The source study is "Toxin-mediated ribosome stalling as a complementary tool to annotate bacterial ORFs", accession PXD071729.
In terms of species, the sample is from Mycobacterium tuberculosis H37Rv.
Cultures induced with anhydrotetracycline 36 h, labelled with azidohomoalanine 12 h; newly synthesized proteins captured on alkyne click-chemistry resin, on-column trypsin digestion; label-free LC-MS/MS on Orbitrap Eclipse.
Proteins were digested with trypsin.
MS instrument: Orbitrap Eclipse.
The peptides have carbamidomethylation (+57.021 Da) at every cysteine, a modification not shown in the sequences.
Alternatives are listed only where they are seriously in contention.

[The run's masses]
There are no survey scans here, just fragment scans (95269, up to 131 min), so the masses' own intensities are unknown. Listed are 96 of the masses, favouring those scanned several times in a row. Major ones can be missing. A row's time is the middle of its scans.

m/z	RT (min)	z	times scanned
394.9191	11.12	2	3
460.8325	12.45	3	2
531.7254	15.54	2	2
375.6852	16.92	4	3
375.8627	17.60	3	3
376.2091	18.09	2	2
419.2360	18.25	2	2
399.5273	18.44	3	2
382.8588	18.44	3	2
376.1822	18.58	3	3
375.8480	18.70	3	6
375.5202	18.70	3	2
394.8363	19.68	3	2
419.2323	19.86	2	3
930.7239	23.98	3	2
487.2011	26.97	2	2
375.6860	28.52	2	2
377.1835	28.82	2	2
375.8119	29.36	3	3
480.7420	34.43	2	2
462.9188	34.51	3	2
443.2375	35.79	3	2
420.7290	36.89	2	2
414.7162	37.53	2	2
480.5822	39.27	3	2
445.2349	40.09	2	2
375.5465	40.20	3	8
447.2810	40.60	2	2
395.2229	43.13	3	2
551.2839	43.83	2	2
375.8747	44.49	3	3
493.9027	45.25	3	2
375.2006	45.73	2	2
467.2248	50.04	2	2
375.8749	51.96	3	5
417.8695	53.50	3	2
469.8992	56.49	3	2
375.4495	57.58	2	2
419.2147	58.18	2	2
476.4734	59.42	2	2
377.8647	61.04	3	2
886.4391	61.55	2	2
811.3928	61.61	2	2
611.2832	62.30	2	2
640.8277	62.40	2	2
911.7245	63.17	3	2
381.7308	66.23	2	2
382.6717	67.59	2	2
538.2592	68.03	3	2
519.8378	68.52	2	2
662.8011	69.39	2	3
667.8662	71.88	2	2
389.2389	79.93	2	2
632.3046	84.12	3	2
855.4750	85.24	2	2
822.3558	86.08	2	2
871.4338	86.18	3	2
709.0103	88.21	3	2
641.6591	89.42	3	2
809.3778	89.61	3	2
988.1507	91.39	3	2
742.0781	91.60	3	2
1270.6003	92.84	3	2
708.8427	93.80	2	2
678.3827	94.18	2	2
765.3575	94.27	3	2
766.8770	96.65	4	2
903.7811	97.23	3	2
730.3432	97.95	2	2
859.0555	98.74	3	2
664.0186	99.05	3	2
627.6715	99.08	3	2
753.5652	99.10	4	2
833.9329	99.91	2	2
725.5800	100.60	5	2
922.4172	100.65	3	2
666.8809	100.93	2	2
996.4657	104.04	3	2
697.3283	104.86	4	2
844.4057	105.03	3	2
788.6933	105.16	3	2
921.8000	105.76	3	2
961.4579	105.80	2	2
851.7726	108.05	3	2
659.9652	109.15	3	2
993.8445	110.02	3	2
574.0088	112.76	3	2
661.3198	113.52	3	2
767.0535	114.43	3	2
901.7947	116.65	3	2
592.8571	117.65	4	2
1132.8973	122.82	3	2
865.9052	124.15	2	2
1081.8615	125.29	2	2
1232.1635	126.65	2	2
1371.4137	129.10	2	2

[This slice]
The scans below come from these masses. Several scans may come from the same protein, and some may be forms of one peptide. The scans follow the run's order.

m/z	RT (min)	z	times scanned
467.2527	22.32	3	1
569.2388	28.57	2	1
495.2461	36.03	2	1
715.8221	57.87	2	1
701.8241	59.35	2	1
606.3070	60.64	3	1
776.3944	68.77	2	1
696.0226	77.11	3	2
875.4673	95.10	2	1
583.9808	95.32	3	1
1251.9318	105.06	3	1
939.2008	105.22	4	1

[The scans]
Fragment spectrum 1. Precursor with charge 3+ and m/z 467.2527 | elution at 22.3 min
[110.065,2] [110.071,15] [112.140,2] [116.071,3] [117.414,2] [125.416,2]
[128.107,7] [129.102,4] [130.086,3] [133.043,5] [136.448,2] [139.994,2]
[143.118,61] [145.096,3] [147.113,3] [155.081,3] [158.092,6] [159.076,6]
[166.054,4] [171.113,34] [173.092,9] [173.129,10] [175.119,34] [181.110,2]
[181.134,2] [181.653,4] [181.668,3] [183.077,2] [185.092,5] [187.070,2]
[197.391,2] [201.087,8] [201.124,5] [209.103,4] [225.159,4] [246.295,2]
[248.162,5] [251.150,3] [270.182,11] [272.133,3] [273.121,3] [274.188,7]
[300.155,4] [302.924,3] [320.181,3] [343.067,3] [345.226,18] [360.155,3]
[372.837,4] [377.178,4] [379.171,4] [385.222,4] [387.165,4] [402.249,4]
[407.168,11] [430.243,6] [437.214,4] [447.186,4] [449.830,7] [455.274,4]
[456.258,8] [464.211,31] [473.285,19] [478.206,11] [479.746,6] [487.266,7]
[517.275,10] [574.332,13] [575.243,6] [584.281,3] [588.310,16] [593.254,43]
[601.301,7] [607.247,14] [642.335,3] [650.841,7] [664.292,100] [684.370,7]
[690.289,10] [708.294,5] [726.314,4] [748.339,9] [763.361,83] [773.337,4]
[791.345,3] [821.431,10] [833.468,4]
Peak identities: 110.071 (immonium H) | 116.071 (y2-17^2) | 129.102 (y1-18) | 130.086 (y1-17) | 147.113 (y1) | 173.129 (a2) | 201.124 (b2) | 248.162 (y2) | 385.222 (y3) | 479.746 (y8^2) | 642.335 (y12-17^2) | 650.841 (y12^2) | 684.370 (y6) | 821.431 (y7)
Match: VTAVAHHAIDHTK
Match probability: 0.90
From: L-asparagine permease 2 (ansP2, P9WQM7)

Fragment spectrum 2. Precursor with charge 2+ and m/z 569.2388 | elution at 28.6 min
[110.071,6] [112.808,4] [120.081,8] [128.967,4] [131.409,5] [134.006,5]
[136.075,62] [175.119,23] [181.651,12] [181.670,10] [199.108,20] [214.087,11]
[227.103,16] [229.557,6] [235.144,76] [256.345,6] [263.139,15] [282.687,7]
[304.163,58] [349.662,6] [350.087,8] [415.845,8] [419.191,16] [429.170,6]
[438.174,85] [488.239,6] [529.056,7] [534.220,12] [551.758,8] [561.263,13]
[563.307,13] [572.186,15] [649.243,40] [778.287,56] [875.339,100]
Peak identities: 136.075 (immonium Y) | 175.119 (y1) | 199.108 (int. PE-28) | 227.103 (int. PE) | 235.144 (a2) | 263.139 (b2) | 304.163 (y2) | 419.191 (y3) | 429.170 (y7-18^2) | 438.174 (y7^2) | 534.220 (y4) | 572.186 (int. PEDDD) | 649.243 (y5) | 778.287 (y6) | 875.339 (y7)
Match: YVPEDDDER
Match probability: 0.99
From: 6-phosphogluconolactonase (pgl, P9WQP5)

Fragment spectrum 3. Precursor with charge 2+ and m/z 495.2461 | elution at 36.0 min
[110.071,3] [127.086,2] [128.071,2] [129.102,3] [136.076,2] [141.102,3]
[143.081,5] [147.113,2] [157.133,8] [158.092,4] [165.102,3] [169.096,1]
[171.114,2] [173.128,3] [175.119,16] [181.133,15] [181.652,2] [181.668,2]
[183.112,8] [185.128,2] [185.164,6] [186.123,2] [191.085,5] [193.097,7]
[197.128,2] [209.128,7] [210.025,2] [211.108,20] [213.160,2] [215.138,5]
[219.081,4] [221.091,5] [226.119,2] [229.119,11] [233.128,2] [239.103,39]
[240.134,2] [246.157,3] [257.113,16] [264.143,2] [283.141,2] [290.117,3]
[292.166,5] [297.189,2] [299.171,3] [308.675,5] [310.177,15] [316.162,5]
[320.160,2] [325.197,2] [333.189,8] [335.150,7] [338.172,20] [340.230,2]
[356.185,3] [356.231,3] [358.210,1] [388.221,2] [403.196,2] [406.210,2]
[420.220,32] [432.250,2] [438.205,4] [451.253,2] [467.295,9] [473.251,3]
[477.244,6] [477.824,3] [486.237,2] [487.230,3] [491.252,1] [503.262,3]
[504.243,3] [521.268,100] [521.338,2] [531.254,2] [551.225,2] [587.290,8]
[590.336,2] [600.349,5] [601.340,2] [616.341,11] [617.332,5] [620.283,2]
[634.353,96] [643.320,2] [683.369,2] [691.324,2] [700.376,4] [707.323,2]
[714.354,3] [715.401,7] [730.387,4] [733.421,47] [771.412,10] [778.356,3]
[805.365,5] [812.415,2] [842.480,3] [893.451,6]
Peak identities: 158.092 (y1-17) | 175.119 (y1) | 191.085 (a2) | 219.081 (b2) | 290.117 (b3) | 403.196 (b4) | 473.251 (y5) | 486.237 (precursor-18^2) | 587.290 (y6) | 700.376 (y7) | 771.412 (y8)
Match: SMAINGSGPR
Match probability: 0.90
From: L-asparagine permease 2 (ansP2, P9WQM7)

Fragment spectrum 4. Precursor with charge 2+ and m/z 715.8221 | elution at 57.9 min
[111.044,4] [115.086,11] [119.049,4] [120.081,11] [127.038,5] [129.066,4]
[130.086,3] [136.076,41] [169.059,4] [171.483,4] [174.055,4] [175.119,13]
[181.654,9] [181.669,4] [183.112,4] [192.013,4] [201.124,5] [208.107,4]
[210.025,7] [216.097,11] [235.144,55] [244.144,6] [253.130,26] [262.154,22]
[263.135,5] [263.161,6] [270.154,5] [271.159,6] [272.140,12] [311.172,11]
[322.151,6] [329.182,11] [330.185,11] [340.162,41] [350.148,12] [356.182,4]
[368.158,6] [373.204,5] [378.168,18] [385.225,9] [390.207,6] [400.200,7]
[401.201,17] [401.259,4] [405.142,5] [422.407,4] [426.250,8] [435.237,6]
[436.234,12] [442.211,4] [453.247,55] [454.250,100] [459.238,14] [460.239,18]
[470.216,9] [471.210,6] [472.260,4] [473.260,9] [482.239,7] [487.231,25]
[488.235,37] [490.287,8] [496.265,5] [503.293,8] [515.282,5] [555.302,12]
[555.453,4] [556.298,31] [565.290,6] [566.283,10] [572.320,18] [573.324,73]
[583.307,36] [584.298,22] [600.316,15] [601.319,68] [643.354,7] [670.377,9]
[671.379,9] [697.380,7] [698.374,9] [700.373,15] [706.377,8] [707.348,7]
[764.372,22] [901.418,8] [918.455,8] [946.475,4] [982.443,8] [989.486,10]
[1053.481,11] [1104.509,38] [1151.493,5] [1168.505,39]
Peak identities: 136.076 (immonium Y) | 175.119 (y1) | 235.144 (a2) | 244.144 (y2-18) | 262.154 (y2) | 263.135 (b2) | 378.168 (b3) | 390.207 (y3) | 503.293 (y4) | 643.354 (y6-64) | 700.373 (y7-64) | 707.348 (y6) | 764.372 (y7) | 982.443 (y8) | 989.486 (y9-64) | 1053.481 (y9) | 1104.509 (y10-64) | 1151.493 (b10-18) | 1168.505 (y10)
Match: YVDAW[Dioxidation]GGM[Oxidation]IQSR
Match probability: 0.90
From: Aldo-keto reductase Rv2971 (Rv2971, P9WQA5)

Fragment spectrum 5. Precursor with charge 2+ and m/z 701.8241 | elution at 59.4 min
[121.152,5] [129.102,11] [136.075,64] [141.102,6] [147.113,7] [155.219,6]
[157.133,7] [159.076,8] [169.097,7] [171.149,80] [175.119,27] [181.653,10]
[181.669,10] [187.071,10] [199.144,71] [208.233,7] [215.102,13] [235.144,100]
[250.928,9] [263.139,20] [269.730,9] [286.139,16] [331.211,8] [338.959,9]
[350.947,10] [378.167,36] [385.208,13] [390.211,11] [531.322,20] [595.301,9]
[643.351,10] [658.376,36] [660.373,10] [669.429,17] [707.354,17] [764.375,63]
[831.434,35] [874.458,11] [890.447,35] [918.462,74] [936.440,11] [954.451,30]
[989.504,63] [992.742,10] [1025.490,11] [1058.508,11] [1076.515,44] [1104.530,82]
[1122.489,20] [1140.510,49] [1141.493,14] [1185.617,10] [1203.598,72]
Relative to scan 4, the neutral mass is about 28.00 Da lighter. Shared peaks include that scan's b2, b3, y1, y3, y6 and y7. Moved by the same mass: scan 4's y8 to 954.451, y9 to 1025.490, y10 to 1140.510.
Peak identities: 136.075 (immonium Y) | 175.119 (y1) | 235.144 (a2) | 263.139 (b2) | 286.139 (int. VDA) | 378.167 (b3) | 390.211 (y3) | 643.351 (y6-64) | 707.354 (y6) | 764.375 (y7) | 890.447 (y8-64) | 936.440 (y8-18) | 954.451 (y8) | 1025.490 (y9) | 1076.515 (y10-64) | 1140.510 (y10) | 1141.493 (b10)
Match: YVDAW[Trp->Kynurenin]GGM[Oxidation]IQSR
Match probability: 0.90
From: Aldo-keto reductase Rv2971 (Rv2971, P9WQA5)

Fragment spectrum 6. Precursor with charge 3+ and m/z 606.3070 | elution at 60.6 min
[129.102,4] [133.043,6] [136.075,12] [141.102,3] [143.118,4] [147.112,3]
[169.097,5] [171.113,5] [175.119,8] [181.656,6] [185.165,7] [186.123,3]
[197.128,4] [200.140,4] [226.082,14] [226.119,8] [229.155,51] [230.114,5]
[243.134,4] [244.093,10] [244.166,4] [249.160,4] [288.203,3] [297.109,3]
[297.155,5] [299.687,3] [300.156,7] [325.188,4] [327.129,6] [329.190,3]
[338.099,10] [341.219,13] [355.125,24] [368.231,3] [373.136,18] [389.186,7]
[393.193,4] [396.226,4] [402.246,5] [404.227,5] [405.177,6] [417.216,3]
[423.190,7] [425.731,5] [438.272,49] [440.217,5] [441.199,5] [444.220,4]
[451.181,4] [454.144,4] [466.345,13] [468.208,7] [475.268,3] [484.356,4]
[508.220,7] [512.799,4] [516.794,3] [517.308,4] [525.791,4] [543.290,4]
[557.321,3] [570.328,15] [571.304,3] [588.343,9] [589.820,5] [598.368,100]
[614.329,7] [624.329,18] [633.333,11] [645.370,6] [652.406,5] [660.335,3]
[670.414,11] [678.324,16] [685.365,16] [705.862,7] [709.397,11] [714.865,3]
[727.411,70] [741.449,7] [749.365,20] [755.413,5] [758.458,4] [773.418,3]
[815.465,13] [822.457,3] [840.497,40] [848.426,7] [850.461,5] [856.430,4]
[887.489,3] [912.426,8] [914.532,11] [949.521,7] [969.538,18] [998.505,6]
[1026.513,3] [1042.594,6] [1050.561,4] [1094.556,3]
Peak identities: 133.043 (immonium C(cam)) | 136.075 (immonium Y) | 200.140 (b2) | 229.155 (y2) | 297.155 (b3-17) | 389.186 (y3) | 417.216 (b8-17^2) | 425.731 (b8^2) | 475.268 (b9^2) | 525.791 (b10^2) | 589.820 (b11^2) | 624.329 (b12-18^2) | 633.333 (b12^2) | 705.862 (b13-18^2) | 714.865 (b13^2) | 822.457 (a8) | 850.461 (b8) | 949.521 (b9) | 1050.561 (b10)
Match: KANAQHTVVTQSYCPL
Match probability: 0.99
From: Aldo-keto reductase Rv2971 (Rv2971, P9WQA5)

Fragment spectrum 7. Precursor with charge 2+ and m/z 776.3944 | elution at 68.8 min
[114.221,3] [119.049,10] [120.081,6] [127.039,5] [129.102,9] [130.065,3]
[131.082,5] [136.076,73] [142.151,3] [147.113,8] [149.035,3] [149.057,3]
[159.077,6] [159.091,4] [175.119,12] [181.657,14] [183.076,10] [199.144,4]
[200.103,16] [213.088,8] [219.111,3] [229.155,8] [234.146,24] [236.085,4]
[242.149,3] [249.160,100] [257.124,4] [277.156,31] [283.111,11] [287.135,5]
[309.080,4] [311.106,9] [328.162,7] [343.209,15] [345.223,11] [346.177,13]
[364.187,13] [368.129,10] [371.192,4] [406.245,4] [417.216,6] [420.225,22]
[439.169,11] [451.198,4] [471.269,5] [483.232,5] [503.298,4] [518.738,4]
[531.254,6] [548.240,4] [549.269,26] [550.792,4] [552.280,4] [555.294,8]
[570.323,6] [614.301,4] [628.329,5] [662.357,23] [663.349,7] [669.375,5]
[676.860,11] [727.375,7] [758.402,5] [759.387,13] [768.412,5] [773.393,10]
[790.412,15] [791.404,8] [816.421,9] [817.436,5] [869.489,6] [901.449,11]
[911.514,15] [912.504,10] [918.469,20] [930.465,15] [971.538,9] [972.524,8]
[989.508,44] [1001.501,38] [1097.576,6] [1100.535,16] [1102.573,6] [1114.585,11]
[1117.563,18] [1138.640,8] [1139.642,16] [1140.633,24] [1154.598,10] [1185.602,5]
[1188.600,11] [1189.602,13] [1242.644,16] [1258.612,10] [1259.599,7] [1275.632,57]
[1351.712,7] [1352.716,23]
Peak identities: 129.102 (y1-18) | 131.082 (int. SA-28) | 136.076 (immonium Y) | 147.113 (y1) | 159.077 (int. SA) | 159.091 (immonium W) | 200.103 (int. AQ) | 234.146 (y2) | 242.149 (int. QI) | 249.160 (a2) | 257.124 (int. QQ) | 277.156 (b2) | 287.135 (int. SAQ) | 328.162 (int. QAQ) | 346.177 (b3-18) | 364.187 (b3) | 371.192 (int. QIE) | 417.216 (b4-18) | 420.225 (y3) | 531.254 (y4-18) | 549.269 (y4) | 662.357 (y5) | 790.412 (y6) | 901.449 (y7-17) | 918.469 (y7) | 989.508 (y8) | 1100.535 (y9-17) | 1117.563 (y9) | 1188.600 (y10) | 1189.602 (y10+i) | 1258.612 (y11-17) | 1275.632 (y11)
Match: YLSAQAQQIEWSK
Match probability: 0.99
From: 6-phosphogluconolactonase (pgl, P9WQP5)

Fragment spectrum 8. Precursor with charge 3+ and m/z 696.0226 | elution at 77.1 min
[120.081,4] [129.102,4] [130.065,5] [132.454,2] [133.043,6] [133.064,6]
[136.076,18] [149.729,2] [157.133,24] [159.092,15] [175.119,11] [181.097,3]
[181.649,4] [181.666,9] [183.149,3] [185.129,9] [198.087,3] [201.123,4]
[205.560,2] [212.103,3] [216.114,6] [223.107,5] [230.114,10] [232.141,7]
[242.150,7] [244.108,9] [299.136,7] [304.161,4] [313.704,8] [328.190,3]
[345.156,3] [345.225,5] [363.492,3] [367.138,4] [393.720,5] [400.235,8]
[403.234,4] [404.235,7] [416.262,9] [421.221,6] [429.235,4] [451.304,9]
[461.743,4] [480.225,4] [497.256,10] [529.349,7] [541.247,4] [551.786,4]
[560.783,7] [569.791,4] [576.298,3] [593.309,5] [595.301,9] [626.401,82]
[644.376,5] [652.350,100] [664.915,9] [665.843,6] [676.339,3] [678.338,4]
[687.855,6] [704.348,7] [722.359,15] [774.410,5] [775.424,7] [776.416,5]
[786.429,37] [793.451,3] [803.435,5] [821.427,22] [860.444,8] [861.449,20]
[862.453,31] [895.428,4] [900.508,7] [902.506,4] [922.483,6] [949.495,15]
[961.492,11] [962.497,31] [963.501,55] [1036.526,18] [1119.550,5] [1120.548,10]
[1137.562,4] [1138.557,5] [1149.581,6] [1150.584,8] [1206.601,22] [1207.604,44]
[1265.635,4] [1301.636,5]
Peak identities: 133.043 (immonium C(cam)) | 136.076 (immonium Y) | 175.119 (y1) | 232.141 (y2) | 313.704 (y6^2) | 345.225 (y3) | 393.720 (y7^2) | 416.262 (y4) | 461.743 (b9^2) | 529.349 (y5) | 626.401 (y6) | 704.348 (b7-18) | 722.359 (b7) | 786.429 (y7) | 821.427 (b8) | 922.483 (b9) | 949.495 (y8) | 1036.526 (y9) | 1119.550 (b11-18) | 1120.548 (b11-17) | 1137.562 (b11) | 1138.557 (b11+i) | 1265.635 (y11)
Match: ANAQHTVVTQSYCPLALGR
Match probability: 0.99
From: Aldo-keto reductase Rv2971 (Rv2971, P9WQA5)
Probably co-isolated: ALGWTSEQIVER (2+), giving 185.129 (b2) | 242.150 (b3) | 304.161 (y2) | 403.234 (y3) | 644.376 (y5) | 860.444 (y7) | 961.492 (y8)

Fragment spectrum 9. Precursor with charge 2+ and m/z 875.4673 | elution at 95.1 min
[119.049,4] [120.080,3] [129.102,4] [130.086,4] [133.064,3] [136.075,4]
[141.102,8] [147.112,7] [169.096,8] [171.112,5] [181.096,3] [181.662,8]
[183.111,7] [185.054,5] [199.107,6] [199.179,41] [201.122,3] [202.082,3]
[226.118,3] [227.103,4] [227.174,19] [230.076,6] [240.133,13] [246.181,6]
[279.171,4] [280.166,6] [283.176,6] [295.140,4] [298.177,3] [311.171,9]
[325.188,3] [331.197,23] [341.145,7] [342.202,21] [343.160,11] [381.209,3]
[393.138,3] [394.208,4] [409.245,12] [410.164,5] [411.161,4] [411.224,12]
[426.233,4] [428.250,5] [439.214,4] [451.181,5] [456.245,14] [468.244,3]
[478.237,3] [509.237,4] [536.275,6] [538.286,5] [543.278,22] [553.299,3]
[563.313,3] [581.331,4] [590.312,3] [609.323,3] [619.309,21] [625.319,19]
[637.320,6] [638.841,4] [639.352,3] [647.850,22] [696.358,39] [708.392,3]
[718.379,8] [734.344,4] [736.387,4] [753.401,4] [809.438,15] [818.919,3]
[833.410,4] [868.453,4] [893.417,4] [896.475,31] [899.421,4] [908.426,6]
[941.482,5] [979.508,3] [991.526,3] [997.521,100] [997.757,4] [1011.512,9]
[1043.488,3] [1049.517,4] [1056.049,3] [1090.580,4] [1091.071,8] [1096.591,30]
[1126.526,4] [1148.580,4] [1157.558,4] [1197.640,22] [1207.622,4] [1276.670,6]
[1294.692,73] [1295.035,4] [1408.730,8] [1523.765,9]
Peak identities: 129.102 (y1-18) | 130.086 (y1-17) | 136.075 (immonium Y) | 147.112 (y1) | 171.112 (int. PT-28) | 181.096 (int. PT-18) | 183.111 (int. TV-18) | 199.107 (int. PT) | 199.179 (a2) | 201.122 (int. TV) | 202.082 (int. DN-28) | 227.174 (b2) | 230.076 (int. DN) | 246.181 (y2) | 280.166 (int. PTV-18) | 298.177 (int. PTV) | 342.202 (b3) | 343.160 (int. LDN) | 409.245 (y3) | 428.250 (a4) | 439.214 (b4-17) | 451.181 (int. ASEY) | 456.245 (b4) | 536.275 (b5-17) | 538.286 (y4) | 553.299 (b5) | 590.312 (y11-18^2) | 625.319 (y5) | 637.320 (b6-17) | 638.841 (y12-18^2) | 647.850 (y12^2) | 696.358 (y6) | 736.387 (b7-17) | 809.438 (y7) | 818.919 (y15^2) | 896.475 (y8) | 941.482 (b9) | 979.508 (y9-18) | 997.521 (y9) | 1096.591 (y10) | 1197.640 (y11) | 1276.670 (y12-18) | 1294.692 (y12) | 1408.730 (y13) | 1523.765 (y14)
Match: LLDNPTVTSIASEYVK
Match probability: 0.99
From: Aldo-keto reductase Rv2971 (Rv2971, P9WQA5)

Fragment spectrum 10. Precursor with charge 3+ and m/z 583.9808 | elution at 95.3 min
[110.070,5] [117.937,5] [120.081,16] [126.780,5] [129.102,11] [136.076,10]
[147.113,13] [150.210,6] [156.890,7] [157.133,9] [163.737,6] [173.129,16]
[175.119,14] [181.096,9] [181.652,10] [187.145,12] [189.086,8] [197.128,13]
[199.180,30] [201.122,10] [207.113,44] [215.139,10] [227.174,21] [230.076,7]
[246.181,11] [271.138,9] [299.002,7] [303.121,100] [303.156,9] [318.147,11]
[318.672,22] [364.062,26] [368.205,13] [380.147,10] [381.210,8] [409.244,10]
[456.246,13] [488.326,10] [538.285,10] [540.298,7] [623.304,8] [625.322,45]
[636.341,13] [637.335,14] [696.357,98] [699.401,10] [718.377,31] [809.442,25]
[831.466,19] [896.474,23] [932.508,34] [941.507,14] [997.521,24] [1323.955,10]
Same neutral mass as scan 9, at another charge and at about the same time. Recurring here: scan 9's y2, y3, y4, y5, y6, y7, y8 and y9.
Peak identities: 129.102 (y1-18) | 136.076 (immonium Y) | 147.113 (y1) | 199.180 (a2) | 227.174 (b2) | 246.181 (y2) | 380.147 (int. SEY) | 409.244 (y3) | 456.246 (b4) | 538.285 (y4) | 625.322 (y5) | 636.341 (b6-18) | 696.357 (y6) | 809.442 (y7) | 896.474 (y8) | 941.507 (b9) | 997.521 (y9)
Match: LLDNPTVTSIASEYVK
Match probability: 0.99
From: Aldo-keto reductase Rv2971 (Rv2971, P9WQA5)

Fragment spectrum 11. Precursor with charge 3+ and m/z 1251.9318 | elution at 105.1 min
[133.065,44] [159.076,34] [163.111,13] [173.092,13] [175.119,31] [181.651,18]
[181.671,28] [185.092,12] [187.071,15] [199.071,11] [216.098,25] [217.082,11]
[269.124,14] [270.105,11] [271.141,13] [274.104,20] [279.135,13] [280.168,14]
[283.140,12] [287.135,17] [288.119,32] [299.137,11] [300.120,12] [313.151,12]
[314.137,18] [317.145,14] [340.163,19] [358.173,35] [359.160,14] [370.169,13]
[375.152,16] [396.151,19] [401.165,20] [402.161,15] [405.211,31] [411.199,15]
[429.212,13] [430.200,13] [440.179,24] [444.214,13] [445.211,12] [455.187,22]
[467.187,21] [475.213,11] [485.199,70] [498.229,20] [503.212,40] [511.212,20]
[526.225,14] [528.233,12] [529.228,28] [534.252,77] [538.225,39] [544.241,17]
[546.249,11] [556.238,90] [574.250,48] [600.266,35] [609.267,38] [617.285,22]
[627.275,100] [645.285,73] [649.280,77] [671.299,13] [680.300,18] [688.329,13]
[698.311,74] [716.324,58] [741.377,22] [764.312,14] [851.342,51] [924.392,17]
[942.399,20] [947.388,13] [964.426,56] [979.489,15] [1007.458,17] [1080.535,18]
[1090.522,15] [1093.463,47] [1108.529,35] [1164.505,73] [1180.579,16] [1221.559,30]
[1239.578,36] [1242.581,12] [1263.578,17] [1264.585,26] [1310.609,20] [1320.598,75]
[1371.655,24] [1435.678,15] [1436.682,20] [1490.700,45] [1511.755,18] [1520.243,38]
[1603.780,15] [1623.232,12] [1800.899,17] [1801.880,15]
Peak identities: 159.076 (b2) | 175.119 (y1) | 185.092 (int. PS) | 187.071 (int. GE) | 199.071 (int. ES-18) | 216.098 (int. SGA) | 217.082 (int. ES) | 270.105 (b3-18) | 271.141 (int. GAAA) | 274.104 (int. GES) | 287.135 (y2-17) | 288.119 (b3) | 375.152 (b4) | 405.211 (y3) | 475.213 (a6) | 485.199 (b6-18) | 503.212 (b6) | 534.252 (y4) | 538.225 (y9-18^2) | 546.249 (a7) | 556.238 (b7-18) | 574.250 (b7) | 627.275 (b8-18) | 645.285 (b8) | 649.280 (y5) | 688.329 (a9) | 698.311 (b9-18) | 716.324 (b9) | 764.312 (y6) | 851.342 (y7) | 947.388 (y8-17) | 964.426 (y8) | 1093.463 (y9) | 1164.505 (y10) | 1263.578 (y11) | 1264.585 (y11+i) | 1320.598 (y12) | 1490.700 (y14) | 1603.780 (y15)
Match: TGESGAAAAPSITLNDEHTMPVLGLGVAELSDDETER
Match probability: 0.99
From: Aldo-keto reductase Rv2971 (Rv2971, P9WQA5)

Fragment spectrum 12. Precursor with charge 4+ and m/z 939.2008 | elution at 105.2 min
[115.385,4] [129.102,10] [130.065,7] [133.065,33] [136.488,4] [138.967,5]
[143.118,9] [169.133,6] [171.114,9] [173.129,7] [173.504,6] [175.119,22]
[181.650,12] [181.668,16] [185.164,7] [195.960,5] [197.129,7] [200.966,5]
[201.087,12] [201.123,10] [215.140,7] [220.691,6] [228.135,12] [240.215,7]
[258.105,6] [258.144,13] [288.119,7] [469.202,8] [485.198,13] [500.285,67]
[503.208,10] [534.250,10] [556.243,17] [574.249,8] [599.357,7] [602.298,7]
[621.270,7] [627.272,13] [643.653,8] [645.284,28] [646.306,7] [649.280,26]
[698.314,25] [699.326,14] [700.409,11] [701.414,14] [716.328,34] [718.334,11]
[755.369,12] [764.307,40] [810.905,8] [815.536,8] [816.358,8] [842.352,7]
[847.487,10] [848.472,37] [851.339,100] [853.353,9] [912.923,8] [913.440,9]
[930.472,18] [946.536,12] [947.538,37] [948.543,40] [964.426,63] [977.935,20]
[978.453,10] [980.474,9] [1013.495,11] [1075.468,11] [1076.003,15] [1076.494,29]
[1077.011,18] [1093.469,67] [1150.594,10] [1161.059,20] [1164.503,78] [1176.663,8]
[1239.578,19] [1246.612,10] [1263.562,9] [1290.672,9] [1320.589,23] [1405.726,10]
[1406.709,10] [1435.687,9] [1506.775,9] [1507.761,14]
The same neutral mass as scan 11, in a different charge state and at about the same time. The peaks in common include scan 11's y5, y6, y7, y8, y9, y10, y11 and y12.
Peak identities: 143.118 (int. LG-28) | 169.133 (int. PV-28) | 171.114 (int. LG) | 173.129 (int. SI-28) | 175.119 (y1) | 197.129 (int. PV) | 201.087 (int. AE) | 201.123 (int. SI) | 215.140 (int. IT) | 228.135 (int. LN) | 288.119 (b3) | 485.198 (b6-18) | 503.208 (b6) | 534.250 (y4) | 556.243 (b7-18) | 574.249 (b7) | 627.272 (b8-18) | 645.284 (b8) | 649.280 (y5) | 698.314 (b9-18) | 716.328 (b9) | 764.307 (y6) | 851.339 (y7) | 964.426 (y8) | 977.935 (b20^2) | 1013.495 (b12) | 1075.468 (y9-18) | 1076.003 (b22^2) | 1093.469 (y9) | 1161.059 (b24^2) | 1164.503 (y10) | 1263.562 (y11) | 1320.589 (y12)
Match: TGESGAAAAPSITLNDEHTMPVLGLGVAELSDDETER
Match probability: 0.99
From: Aldo-keto reductase Rv2971 (Rv2971, P9WQA5)

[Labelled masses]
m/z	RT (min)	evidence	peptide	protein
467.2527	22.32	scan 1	VTAVAHHAIDHTK	ansP2
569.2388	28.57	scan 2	YVPEDDDER	pgl
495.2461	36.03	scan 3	SMAINGSGPR	ansP2
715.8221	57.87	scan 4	YVDAW[Dioxidation]GGM[Oxidation]IQSR	Rv2971
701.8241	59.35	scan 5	YVDAW[Trp->Kynurenin]GGM[Oxidation]IQSR	Rv2971
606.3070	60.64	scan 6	KANAQHTVVTQSYCPL	Rv2971
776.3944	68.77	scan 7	YLSAQAQQIEWSK	pgl
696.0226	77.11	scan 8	ANAQHTVVTQSYCPLALGR	Rv2971
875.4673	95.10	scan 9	LLDNPTVTSIASEYVK	Rv2971
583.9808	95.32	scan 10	LLDNPTVTSIASEYVK	Rv2971
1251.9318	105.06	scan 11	TGESGAAAAPSITLNDEHTMPVLGLGVAELSDDETER	Rv2971
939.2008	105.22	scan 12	TGESGAAAAPSITLNDEHTMPVLGLGVAELSDDETER	Rv2971

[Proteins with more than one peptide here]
- Scans 1 and 3: 2 peptides of L-asparagine permease 2 (ansP2, P9WQM7). These scans cover residues 324-333 and 464-476 of its 487 residues.
- Scans 2 and 7: 2 peptides of 6-phosphogluconolactonase (pgl, P9WQP5). These scans cover residues 52-64 and 74-82 of its 247 residues.
- Scans 4, 5, 6, 8, 9, 10, 11 and 12: 5 peptides of Aldo-keto reductase Rv2971 (Rv2971, P9WQA5). These scans cover residues 2-38, 124-135 and 182-217 of its 282 residues.